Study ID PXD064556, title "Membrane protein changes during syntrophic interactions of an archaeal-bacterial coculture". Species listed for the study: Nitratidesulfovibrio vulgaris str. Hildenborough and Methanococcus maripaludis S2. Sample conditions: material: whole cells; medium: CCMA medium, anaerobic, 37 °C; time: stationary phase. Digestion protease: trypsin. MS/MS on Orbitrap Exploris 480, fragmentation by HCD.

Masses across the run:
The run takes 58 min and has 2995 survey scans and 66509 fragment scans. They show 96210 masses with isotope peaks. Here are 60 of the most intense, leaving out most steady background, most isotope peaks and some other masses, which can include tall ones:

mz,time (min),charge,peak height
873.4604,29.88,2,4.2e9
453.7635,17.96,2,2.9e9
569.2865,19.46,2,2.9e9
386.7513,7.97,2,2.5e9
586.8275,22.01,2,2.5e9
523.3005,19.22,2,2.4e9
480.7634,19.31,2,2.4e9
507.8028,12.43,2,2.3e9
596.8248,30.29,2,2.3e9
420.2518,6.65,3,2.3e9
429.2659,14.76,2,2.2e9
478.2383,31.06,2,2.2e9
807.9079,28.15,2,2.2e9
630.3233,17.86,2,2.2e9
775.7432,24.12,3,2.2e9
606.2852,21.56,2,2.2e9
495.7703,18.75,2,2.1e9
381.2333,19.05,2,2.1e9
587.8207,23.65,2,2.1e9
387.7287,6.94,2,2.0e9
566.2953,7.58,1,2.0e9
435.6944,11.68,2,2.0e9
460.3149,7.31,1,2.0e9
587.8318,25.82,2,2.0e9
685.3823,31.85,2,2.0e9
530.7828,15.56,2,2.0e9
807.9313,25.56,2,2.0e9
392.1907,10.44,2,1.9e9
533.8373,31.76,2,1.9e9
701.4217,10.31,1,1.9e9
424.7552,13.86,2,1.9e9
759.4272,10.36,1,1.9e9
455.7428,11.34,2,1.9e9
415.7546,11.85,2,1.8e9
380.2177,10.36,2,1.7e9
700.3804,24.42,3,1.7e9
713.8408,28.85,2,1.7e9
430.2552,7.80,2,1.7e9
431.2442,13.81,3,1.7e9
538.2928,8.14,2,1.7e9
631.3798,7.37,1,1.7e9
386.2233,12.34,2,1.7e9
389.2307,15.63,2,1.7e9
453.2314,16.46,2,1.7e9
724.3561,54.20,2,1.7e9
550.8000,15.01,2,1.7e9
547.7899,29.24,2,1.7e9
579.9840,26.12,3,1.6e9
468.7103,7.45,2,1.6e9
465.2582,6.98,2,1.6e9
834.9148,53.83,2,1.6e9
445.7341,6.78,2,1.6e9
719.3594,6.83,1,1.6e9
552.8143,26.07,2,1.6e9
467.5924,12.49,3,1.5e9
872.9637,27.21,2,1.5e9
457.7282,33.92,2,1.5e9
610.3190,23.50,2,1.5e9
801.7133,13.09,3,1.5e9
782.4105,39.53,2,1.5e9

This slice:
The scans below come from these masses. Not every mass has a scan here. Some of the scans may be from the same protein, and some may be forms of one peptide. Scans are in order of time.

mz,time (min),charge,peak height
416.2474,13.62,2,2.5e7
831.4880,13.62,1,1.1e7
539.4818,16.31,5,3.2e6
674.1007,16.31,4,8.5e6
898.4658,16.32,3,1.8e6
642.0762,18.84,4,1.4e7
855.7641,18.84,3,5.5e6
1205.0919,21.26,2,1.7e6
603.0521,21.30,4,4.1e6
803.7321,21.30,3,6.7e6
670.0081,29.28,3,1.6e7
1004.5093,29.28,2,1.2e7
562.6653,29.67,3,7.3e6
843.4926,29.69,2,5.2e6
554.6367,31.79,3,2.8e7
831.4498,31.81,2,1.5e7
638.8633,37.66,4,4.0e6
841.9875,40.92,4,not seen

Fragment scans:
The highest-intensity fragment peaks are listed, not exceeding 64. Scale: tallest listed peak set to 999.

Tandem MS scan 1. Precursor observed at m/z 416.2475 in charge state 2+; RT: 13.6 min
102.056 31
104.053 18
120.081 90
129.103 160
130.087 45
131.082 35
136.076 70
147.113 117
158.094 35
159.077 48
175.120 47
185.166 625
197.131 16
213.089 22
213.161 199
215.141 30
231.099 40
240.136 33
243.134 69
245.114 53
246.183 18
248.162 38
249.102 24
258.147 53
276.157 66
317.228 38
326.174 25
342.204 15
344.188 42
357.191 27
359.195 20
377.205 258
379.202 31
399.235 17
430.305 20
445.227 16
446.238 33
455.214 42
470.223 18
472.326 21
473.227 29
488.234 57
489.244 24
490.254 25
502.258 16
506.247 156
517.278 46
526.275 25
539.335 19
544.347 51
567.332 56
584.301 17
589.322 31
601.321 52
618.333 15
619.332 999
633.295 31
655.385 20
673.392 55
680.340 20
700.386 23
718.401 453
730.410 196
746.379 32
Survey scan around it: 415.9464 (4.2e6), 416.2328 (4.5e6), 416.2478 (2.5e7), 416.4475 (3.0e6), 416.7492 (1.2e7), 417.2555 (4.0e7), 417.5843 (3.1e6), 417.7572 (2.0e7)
Peak labels:
* 102.056 = Imm-E
* 129.103 = y1-H2O
* 130.087 = y1-NH3
* 147.113 = y1
* 185.166 = a2
* 213.089 = int(ET-H2O)
* 213.161 = b2
* 215.141 = int(LE-CO)
* 231.099 = int(ET)
* 243.134 = int(LE)
* 245.114 = y4-NH3²⁺
* 258.147 = y2-H2O
* 276.157 = y2
* 342.204 = int(VLE)
* 359.195 = y3-H2O
* 377.205 = y3
* 473.227 = int(LETE)
* 488.234 = y4-H2O
* 506.247 = y4
* 601.321 = y5-H2O
* 619.332 = y5
* 700.386 = y6-H2O
* 718.401 = y6
Interpretation: IVLETEK (99%)

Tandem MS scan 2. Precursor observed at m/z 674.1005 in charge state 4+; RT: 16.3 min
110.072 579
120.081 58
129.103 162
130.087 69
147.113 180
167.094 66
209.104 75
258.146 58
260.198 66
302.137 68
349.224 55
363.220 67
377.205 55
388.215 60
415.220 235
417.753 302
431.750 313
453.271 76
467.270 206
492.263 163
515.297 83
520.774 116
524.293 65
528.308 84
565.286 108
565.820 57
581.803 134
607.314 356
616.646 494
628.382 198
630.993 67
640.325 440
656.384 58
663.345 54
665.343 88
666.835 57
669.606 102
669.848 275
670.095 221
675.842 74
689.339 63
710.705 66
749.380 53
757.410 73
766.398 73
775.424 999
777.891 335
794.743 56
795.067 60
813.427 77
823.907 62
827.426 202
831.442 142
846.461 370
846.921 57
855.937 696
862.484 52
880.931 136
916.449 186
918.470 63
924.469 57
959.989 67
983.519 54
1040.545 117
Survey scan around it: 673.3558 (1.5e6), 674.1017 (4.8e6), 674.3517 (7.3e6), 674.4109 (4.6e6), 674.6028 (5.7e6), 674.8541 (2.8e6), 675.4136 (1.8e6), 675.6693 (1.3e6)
Peak labels:
* 110.072 = Imm-H
* 120.081 = Imm-F
* 129.103 = y1-H2O
* 130.087 = y1-NH3
* 147.113 = y1
* 209.104 = int(HA)
* 258.146 = y2-H2O
* 363.220 = b6²⁺
* 377.205 = y3
* 388.215 = y7²⁺
* 415.220 = y8-NH3²⁺
* 431.750 = b7²⁺
* 467.270 = b8²⁺
* 492.263 = y9²⁺
* 515.297 = b4
* 520.774 = y10²⁺
* 524.293 = b9²⁺
* 565.286 = y5
* 581.803 = b10²⁺
* 616.646 = b17³⁺
* 628.382 = b5
* 640.325 = b18³⁺
* 663.345 = y13-H2O²⁺
* 666.835 = b12-H2O²⁺
* 669.848 = parent-NH3⁴⁺
* 670.095 = parent-NH3⁴⁺ 13C
* 675.842 = b12²⁺
* 689.339 = y20³⁺
* 749.380 = b13²⁺
* 757.410 = y7-H2O
* 766.398 = y15²⁺
* 775.424 = y7
* 777.891 = b14²⁺
* 823.907 = y16²⁺
* 827.426 = b15²⁺
* 846.461 = y8
* 855.937 = b16²⁺
* 880.931 = y17²⁺
* 916.449 = y18²⁺
* 924.469 = b17²⁺
* 959.989 = b18²⁺
* 983.519 = y9
* 1040.545 = y10
Interpretation: KRTEIPHANDTSFGVGHAPLSTTEK (99%)

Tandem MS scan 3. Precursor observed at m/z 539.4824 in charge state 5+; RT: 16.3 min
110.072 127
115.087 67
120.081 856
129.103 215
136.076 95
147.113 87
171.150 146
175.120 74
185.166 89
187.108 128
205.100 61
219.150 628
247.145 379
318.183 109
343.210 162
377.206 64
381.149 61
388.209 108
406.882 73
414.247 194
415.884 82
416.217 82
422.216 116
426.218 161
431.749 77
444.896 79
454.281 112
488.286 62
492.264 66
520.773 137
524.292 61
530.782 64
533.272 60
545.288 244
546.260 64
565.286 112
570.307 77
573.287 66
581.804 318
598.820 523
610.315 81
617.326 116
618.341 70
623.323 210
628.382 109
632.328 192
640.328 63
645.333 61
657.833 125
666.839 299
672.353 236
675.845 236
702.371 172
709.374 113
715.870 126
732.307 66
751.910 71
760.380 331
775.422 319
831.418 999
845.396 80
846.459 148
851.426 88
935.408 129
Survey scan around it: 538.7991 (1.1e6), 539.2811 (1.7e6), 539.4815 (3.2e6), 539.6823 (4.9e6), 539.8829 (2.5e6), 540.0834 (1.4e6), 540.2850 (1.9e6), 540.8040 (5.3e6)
The same neutral mass as scan 2, at another charge and at about the same time. Recurring here: scan 2's b18³⁺, y1, y3, y5, y7, y8, y9²⁺ and y10²⁺.
Peak labels:
* 110.072 = Imm-H
* 120.081 = Imm-F
* 129.103 = y1-H2O
* 147.113 = y1
* 377.206 = y3
* 431.749 = b7²⁺
* 492.264 = y9²⁺
* 520.773 = y10²⁺
* 524.292 = b9²⁺
* 565.286 = y5
* 570.307 = y11²⁺
* 573.287 = b10-NH3²⁺
* 581.804 = b10²⁺
* 598.820 = y12²⁺
* 623.323 = b11-H2O²⁺
* 628.382 = b5
* 632.328 = b11²⁺
* 640.328 = b18³⁺
* 666.839 = b12-H2O²⁺
* 672.353 = y13²⁺
* 675.845 = b12²⁺
* 715.870 = y14²⁺
* 775.422 = y7
* 846.459 = y8
Interpretation: KRTEIPHANDTSFGVGHAPLSTTEK (99%)
Likely also present: FVASQMAPAR (2+), giving y1 175.120, b2 247.145, b3 318.183, y3 343.210, y4 414.247, b5 533.272, y5 545.288, y7 760.380, y8 831.418

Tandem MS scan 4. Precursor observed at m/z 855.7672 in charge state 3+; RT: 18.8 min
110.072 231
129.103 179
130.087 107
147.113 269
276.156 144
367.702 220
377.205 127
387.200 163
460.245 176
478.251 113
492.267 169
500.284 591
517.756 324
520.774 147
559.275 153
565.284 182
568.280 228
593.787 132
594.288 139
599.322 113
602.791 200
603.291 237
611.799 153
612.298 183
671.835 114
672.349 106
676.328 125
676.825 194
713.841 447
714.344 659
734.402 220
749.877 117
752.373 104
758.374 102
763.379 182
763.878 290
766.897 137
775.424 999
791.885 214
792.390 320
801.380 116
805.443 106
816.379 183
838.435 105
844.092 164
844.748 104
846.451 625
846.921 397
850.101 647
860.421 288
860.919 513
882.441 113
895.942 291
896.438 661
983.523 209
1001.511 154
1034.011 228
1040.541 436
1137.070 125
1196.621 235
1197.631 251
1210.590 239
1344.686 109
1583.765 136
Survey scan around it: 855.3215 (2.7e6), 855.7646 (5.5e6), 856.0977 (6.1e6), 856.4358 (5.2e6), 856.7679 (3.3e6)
Compared with scan 2, this peptide measures about 128.09 Da lighter. Recurring here: scan 2's y3, y5, y7, y8, y9, y9²⁺, y10 and y10²⁺. Moved by the same mass, divided by the ion's charge: scan 2's b4 to 387.200 (b3 here), b5 to 500.284 (b4 here), b7²⁺ to 367.702 (b6²⁺ here), b9²⁺ to 460.245 (b8²⁺ here), b10²⁺ to 517.756 (b9²⁺ here).
Peak labels:
* 110.072 = Imm-H
* 129.103 = y1-H2O
* 130.087 = y1-NH3
* 147.113 = y1
* 276.156 = y2
* 367.702 = b6²⁺
* 377.205 = y3
* 387.200 = b3
* 460.245 = b8²⁺
* 478.251 = y4
* 492.267 = y9²⁺
* 500.284 = b4
* 517.756 = b9²⁺
* 520.774 = y10²⁺
* 559.275 = b10-H2O²⁺
* 565.284 = y5
* 568.280 = b10²⁺
* 602.791 = b11-H2O²⁺
* 603.291 = b11-NH3²⁺
* 611.799 = b11²⁺
* 612.298 = b11²⁺ 13C
* 672.349 = y13²⁺
* 676.328 = b12-H2O²⁺
* 676.825 = b12-NH3²⁺
* 713.841 = b13²⁺
* 714.344 = b13²⁺ 13C
* 734.402 = b6
* 763.379 = b14²⁺
* 763.878 = b14²⁺ 13C
* 775.424 = y7
* 791.885 = b15²⁺
* 792.390 = b15²⁺ 13C
* 805.443 = b7
* 846.451 = y8
* 850.101 = parent-NH3³⁺
* 860.421 = b16²⁺
* 860.919 = b16²⁺ 13C
* 895.942 = b17²⁺
* 983.523 = y9
* 1040.541 = y10
* 1137.070 = b22-NH3²⁺
* 1196.621 = y12
* 1197.631 = y12 13C
Interpretation: RTEIPHANDTSFGVGHAPLSTTEK (99%)

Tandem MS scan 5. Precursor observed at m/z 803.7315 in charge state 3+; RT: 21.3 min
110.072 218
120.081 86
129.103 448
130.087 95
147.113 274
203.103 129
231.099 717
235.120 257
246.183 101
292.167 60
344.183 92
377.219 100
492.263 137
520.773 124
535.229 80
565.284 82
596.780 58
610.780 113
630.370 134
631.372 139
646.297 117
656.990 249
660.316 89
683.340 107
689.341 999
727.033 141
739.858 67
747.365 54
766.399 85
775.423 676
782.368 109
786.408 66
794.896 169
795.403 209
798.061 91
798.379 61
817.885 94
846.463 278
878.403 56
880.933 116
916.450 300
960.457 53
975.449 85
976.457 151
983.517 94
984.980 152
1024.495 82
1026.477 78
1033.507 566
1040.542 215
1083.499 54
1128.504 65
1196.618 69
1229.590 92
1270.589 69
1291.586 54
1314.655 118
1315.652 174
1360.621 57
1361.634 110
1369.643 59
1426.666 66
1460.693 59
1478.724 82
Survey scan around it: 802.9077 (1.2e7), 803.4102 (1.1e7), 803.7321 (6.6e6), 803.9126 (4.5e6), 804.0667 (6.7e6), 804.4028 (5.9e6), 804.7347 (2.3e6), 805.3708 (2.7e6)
Against scan 4, this peptide measures about 156.11 Da lighter. The peaks in common include scan 4's y1, y5, y7, y8, y9, y9²⁺, y10 and y10²⁺. Moved by the same mass, divided by the ion's charge: scan 4's b3 to 231.099 (b2 here), b4 to 344.183 (b3 here), b16²⁺ to 782.368 (b15²⁺ here), b17²⁺ to 817.885 (b16²⁺ here).
Peak labels:
* 110.072 = Imm-H
* 120.081 = Imm-F
* 129.103 = y1-H2O
* 130.087 = y1-NH3
* 147.113 = y1
* 203.103 = a2
* 231.099 = b2
* 235.120 = int(PH)
* 344.183 = b3
* 492.263 = y9²⁺
* 520.773 = y10²⁺
* 535.229 = int(PHAND)
* 565.284 = y5
* 689.341 = y20³⁺
* 727.033 = y21³⁺
* 766.399 = y15²⁺
* 775.423 = y7
* 782.368 = b15²⁺
* 798.061 = parent-NH3³⁺
* 817.885 = b16²⁺
* 846.463 = y8
* 878.403 = b8
* 880.933 = y17²⁺
* 916.450 = y18²⁺
* 976.457 = y19-NH3²⁺
* 983.517 = y9
* 984.980 = y19²⁺
* 1024.495 = y20-H2O²⁺
* 1033.507 = y20²⁺
* 1040.542 = y10
* 1369.643 = b13
* 1426.666 = b14
Interpretation: TEIPHANDTSFGVGHAPLSTTEK (99%)

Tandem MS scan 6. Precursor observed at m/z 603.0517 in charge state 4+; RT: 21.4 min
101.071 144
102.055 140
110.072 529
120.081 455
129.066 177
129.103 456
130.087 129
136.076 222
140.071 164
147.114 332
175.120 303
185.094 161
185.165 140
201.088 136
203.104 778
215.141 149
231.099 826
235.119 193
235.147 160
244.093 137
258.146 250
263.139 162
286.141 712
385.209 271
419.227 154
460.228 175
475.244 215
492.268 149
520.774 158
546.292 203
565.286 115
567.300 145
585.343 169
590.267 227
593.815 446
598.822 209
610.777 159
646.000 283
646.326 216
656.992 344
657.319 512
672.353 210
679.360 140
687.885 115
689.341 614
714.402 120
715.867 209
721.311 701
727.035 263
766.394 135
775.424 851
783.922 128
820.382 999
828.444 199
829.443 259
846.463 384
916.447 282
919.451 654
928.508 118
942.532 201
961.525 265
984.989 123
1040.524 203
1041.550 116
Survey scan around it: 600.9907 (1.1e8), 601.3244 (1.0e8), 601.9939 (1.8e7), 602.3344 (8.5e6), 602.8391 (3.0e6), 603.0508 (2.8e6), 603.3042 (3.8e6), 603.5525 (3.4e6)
The same neutral mass as scan 5, at another charge and at about the same time. Recurring here: that scan's y8, y9²⁺, y10²⁺, y15²⁺, y18²⁺, y19²⁺, y20³⁺ and y21³⁺.
Peak labels:
* 102.055 = Imm-E
* 110.072 = Imm-H
* 120.081 = Imm-F
* 129.103 = y1-H2O
* 130.087 = y1-NH3
* 147.114 = y1
* 203.104 = a2
* 231.099 = b2
* 235.119 = int(PH)
* 258.146 = y2-H2O
* 492.268 = y9²⁺
* 520.774 = y10²⁺
* 565.286 = y5
* 598.822 = y12²⁺
* 656.992 = y19³⁺
* 672.353 = y13²⁺
* 689.341 = y20³⁺
* 715.867 = y14²⁺
* 727.035 = y21³⁺
* 766.394 = y15²⁺
* 775.424 = y7
* 828.444 = y8-H2O
* 829.443 = y8-NH3
* 846.463 = y8
* 916.447 = y18²⁺
* 984.989 = y19²⁺
Interpretation: TEIPHANDTSFGVGHAPLSTTEK (99%)

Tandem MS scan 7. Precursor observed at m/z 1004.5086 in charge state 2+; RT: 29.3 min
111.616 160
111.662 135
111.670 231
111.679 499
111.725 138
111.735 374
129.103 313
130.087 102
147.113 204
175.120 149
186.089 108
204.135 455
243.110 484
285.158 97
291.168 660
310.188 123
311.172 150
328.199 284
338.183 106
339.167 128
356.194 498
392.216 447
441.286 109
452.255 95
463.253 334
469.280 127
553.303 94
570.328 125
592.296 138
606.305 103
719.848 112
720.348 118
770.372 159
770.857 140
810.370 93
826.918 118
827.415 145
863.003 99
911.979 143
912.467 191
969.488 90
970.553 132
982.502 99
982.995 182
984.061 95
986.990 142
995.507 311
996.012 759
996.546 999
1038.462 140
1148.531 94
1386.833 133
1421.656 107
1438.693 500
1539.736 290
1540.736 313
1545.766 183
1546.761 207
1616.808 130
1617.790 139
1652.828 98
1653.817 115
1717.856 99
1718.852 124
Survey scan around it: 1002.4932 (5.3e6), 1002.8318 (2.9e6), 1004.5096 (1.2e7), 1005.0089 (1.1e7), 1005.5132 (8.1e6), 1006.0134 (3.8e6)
Peak labels:
* 129.103 = y1-H2O
* 130.087 = y1-NH3
* 147.113 = y1
* 186.089 = b2
* 204.135 = y2
* 243.110 = b3
* 285.158 = int(NGL)
* 291.168 = y3
* 328.199 = a4
* 338.183 = b4-H2O
* 339.167 = b4-NH3
* 356.194 = b4
* 392.216 = y4
* 441.286 = a5
* 452.255 = b5-NH3
* 463.253 = y5
* 469.280 = b5
* 553.303 = b6-NH3
* 570.328 = b6
* 592.296 = y6
* 719.848 = y13²⁺
* 720.348 = y13²⁺ 13C
* 770.372 = y14²⁺
* 810.370 = y8
* 826.918 = y15²⁺
* 827.415 = y15²⁺ 13C
* 970.553 = b9
* 995.507 = parent-H2O²⁺
* 1038.462 = y10
* 1421.656 = y13-NH3
* 1438.693 = y13
* 1539.736 = y14
* 1540.736 = y14 13C
* 1545.766 = b14
* 1546.761 = b14 13C
* 1616.808 = b15
* 1652.828 = y15
* 1653.817 = y15 13C
* 1717.856 = b16
* 1718.852 = b16 13C
Interpretation: ANGLITPFRPMSMEATSGK (99%)

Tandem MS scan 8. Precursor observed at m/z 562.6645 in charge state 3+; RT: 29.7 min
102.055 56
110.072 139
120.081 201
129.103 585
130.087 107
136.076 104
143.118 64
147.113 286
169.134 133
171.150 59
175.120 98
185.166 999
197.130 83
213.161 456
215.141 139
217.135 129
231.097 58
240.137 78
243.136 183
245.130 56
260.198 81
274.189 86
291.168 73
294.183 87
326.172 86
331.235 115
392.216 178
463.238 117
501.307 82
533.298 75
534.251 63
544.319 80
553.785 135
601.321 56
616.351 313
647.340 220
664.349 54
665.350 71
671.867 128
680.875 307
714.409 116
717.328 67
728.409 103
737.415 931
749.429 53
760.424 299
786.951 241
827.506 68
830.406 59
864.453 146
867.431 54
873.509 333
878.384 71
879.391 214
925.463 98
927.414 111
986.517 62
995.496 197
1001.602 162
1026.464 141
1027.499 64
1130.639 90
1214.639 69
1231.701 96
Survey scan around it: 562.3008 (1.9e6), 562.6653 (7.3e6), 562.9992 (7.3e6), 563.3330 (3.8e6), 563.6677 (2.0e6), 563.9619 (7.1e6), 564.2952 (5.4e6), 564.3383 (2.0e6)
Relative to scan 1, the neutral mass is about 854.49 Da heavier. The peaks in common include scan 1's b2 and y1. Moved by the same mass: scan 1's y2 to 1130.639 (y10 here), y3 to 1231.701 (y11 here).
Peak labels:
* 102.055 = Imm-E
* 129.103 = y1-H2O
* 130.087 = y1-NH3
* 147.113 = y1
* 185.166 = a2
* 213.161 = b2
* 215.141 = int(LE-CO)
* 231.097 = int(ET)
* 243.136 = int(LE)
* 260.198 = y2
* 331.235 = y3
* 501.307 = y9²⁺
* 533.298 = y5
* 616.351 = y11²⁺
* 647.340 = y6
* 671.867 = y12-H2O²⁺
* 680.875 = y12²⁺
* 728.409 = y13-H2O²⁺
* 737.415 = y13²⁺
* 760.424 = y7
* 786.951 = y14²⁺
* 873.509 = y8
* 1001.602 = y9
* 1130.639 = y10
* 1231.701 = y11
Interpretation: IVLETEKLLNSDALK (99%)

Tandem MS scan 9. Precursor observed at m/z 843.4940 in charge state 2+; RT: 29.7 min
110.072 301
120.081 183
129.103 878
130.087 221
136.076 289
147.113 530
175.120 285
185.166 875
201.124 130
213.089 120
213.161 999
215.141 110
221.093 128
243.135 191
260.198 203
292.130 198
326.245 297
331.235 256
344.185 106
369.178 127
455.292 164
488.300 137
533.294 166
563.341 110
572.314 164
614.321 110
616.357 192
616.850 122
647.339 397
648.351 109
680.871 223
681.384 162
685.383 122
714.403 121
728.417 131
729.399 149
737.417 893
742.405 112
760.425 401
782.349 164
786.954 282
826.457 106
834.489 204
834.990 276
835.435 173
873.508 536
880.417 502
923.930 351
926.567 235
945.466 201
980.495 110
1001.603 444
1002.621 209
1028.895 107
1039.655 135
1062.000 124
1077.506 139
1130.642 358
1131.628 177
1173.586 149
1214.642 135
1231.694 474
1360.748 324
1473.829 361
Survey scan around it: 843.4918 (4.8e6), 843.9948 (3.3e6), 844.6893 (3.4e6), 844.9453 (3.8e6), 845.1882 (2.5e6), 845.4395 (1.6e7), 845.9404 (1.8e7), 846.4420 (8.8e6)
Same neutral mass as scan 8, in a different charge state and at about the same time. The peaks in common include scan 8's y8, y9, y10, y11, y11²⁺, y12²⁺, y13²⁺ and y14²⁺.
Peak labels:
* 129.103 = y1-H2O
* 130.087 = y1-NH3
* 147.113 = y1
* 185.166 = a2
* 213.161 = b2
* 215.141 = int(LE-CO)
* 243.135 = int(LE)
* 260.198 = y2
* 326.245 = b3
* 331.235 = y3
* 344.185 = int(LET)
* 455.292 = b4
* 533.294 = y5
* 616.357 = y11²⁺
* 647.339 = y6
* 680.871 = y12²⁺
* 685.383 = b6
* 728.417 = y13-H2O²⁺
* 737.417 = y13²⁺
* 742.405 = y7-H2O
* 760.425 = y7
* 786.954 = y14²⁺
* 834.489 = parent-H2O²⁺
* 834.990 = parent-NH3²⁺
* 873.508 = y8
* 926.567 = b8
* 1001.603 = y9
* 1039.655 = b9
* 1130.642 = y10
* 1231.694 = y11
* 1360.748 = y12
* 1473.829 = y13
Interpretation: IVLETEKLLNSDALK (99%)

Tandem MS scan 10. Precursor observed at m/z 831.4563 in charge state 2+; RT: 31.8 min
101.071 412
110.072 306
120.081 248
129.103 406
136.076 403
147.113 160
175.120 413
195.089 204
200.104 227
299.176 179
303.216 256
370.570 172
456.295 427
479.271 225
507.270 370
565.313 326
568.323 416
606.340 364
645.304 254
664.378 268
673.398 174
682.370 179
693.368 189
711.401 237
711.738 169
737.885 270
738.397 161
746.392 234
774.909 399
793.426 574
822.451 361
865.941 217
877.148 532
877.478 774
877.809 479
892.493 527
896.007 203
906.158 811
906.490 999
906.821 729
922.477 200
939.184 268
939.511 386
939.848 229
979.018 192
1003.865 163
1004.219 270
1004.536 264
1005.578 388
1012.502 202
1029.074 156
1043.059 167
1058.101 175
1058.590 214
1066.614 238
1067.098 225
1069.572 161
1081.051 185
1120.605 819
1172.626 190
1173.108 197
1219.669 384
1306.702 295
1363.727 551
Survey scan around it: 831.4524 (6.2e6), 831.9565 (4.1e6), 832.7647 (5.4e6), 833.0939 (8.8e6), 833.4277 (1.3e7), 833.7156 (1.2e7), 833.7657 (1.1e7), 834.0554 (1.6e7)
Peak labels:
* 101.071 = Imm-Q
* 120.081 = Imm-F
* 129.103 = y1-H2O
* 147.113 = y1
* 299.176 = b3
* 303.216 = y2
* 565.313 = y4
* 664.378 = y5
* 682.370 = y12²⁺
* 737.885 = y13-NH3²⁺
* 746.392 = y13²⁺
* 774.909 = y14²⁺
* 793.426 = y6
* 822.451 = parent-H2O²⁺
* 892.493 = y7
* 1005.578 = y8
* 1120.605 = y9
* 1219.669 = y10
* 1306.702 = y11
* 1363.727 = y12
Interpretation: IGQGSVDLVEVFDRK (99%)

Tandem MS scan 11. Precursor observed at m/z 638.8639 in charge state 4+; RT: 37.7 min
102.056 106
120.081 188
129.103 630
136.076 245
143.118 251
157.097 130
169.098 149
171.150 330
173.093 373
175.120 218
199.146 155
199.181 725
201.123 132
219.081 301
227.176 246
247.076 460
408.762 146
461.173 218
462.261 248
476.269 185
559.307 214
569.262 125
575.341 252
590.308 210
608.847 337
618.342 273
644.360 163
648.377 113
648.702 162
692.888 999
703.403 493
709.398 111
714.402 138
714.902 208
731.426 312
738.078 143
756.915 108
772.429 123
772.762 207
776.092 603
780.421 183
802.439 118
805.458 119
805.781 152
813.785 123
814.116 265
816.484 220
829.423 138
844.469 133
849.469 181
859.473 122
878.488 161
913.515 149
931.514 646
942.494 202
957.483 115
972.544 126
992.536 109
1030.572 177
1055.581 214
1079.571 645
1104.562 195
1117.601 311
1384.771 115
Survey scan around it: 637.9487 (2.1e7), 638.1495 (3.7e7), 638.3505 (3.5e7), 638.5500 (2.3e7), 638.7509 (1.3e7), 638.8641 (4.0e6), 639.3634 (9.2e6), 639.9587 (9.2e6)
Peak labels:
* 102.056 = Imm-E
* 175.120 = y1
* 199.181 = a2
* 227.176 = b2
* 408.762 = y7²⁺
* 462.261 = y13³⁺
* 476.269 = y4
* 559.307 = y10²⁺
* 569.262 = int(PAVGED)
* 575.341 = y5
* 608.847 = y11²⁺
* 644.360 = y12²⁺
* 692.888 = y13²⁺
* 709.398 = b7-H2O
* 738.078 = y21³⁺
* 776.092 = y22³⁺
* 802.439 = b16-H2O²⁺
* 813.785 = y23³⁺
* 814.116 = y23³⁺ 13C
* 849.469 = y16²⁺
* 913.515 = y17²⁺
* 1030.572 = b20-NH3²⁺
* 1055.581 = b10
* 1117.601 = y10
* 1384.771 = y13
Interpretation: LLNSDALKAEIPAVGEDIKVMGLR (99%)
Likely also present: DMVDIINRFPG (2+), giving y2 173.093, b2 247.076, b4 461.173, y5 590.308, b8 957.483, b9 1104.562

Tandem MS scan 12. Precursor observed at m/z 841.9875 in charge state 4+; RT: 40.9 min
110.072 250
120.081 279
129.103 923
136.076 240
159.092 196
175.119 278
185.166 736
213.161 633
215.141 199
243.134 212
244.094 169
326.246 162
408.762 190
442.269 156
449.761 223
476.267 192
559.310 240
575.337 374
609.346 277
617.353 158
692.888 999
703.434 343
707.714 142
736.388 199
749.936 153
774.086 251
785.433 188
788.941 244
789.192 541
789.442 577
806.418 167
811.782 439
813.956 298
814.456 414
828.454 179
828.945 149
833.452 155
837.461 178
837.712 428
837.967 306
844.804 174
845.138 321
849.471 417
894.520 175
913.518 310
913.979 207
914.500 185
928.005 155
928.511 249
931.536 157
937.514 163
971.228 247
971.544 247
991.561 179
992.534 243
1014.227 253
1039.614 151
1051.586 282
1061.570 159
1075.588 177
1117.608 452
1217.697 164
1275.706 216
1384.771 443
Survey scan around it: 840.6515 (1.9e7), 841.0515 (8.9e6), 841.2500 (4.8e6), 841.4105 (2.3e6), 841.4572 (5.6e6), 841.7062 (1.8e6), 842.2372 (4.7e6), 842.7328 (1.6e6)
Compared with scan 11, this peptide measures about 812.49 Da heavier. Recurring here: that scan's y5, y7²⁺, y10, y10²⁺, y13, y13²⁺, y16²⁺ and y17²⁺.
Peak labels:
* 175.119 = y1
* 185.166 = a2
* 213.161 = b2
* 215.141 = int(LE-CO)
* 243.134 = int(LE)
* 326.246 = b3
* 408.762 = y7²⁺
* 442.269 = int(LKAE)
* 476.267 = y4
* 559.310 = y10²⁺
* 575.337 = y5
* 609.346 = y17³⁺
* 692.888 = y13²⁺
* 703.434 = y6
* 788.941 = y29⁴⁺
* 789.192 = y29⁴⁺ 13C
* 789.442 = y29⁴⁺ 13C2
* 813.956 = y15²⁺
* 814.456 = y15²⁺ 13C
* 849.471 = y16²⁺
* 913.518 = y17²⁺
* 931.536 = y8
* 1051.586 = y29³⁺
* 1117.608 = y10
* 1384.771 = y13
Interpretation: IVLETEKLLNSDALKAEIPAVGEDIKVMGLR (90%)

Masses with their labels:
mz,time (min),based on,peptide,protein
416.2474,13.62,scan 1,IVLETEK,mat
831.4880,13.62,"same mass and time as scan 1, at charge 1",IVLETEK,mat
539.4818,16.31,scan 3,KRTEIPHANDTSFGVGHAPLSTTEK,mat
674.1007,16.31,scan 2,KRTEIPHANDTSFGVGHAPLSTTEK,mat
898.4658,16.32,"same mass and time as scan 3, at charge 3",KRTEIPHANDTSFGVGHAPLSTTEK,mat
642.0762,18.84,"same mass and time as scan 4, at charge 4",RTEIPHANDTSFGVGHAPLSTTEK,mat
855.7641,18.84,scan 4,RTEIPHANDTSFGVGHAPLSTTEK,mat
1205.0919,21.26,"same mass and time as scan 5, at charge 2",TEIPHANDTSFGVGHAPLSTTEK,mat
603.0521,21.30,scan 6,TEIPHANDTSFGVGHAPLSTTEK,mat
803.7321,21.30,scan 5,TEIPHANDTSFGVGHAPLSTTEK,mat
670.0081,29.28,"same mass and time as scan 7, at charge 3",ANGLITPFRPMSMEATSGK,mat
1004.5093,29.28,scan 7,ANGLITPFRPMSMEATSGK,mat
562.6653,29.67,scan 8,IVLETEKLLNSDALK,mat
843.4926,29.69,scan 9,IVLETEKLLNSDALK,mat
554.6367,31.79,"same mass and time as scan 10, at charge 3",IGQGSVDLVEVFDRK,mat
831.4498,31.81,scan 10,IGQGSVDLVEVFDRK,mat
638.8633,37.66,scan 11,LLNSDALKAEIPAVGEDIKVMGLR,mat
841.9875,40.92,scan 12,IVLETEKLLNSDALKAEIPAVGEDIKVMGLR,mat

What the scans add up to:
- Scans 1, 2, 3, 4, 5, 6, 7, 8, 9, 10, 11 and 12: 9 peptides of S-adenosylmethionine synthase (mat, P0CW63, Methanococcus maripaludis). These scans cover residues 140-209 and 294-312 of its 405 residues.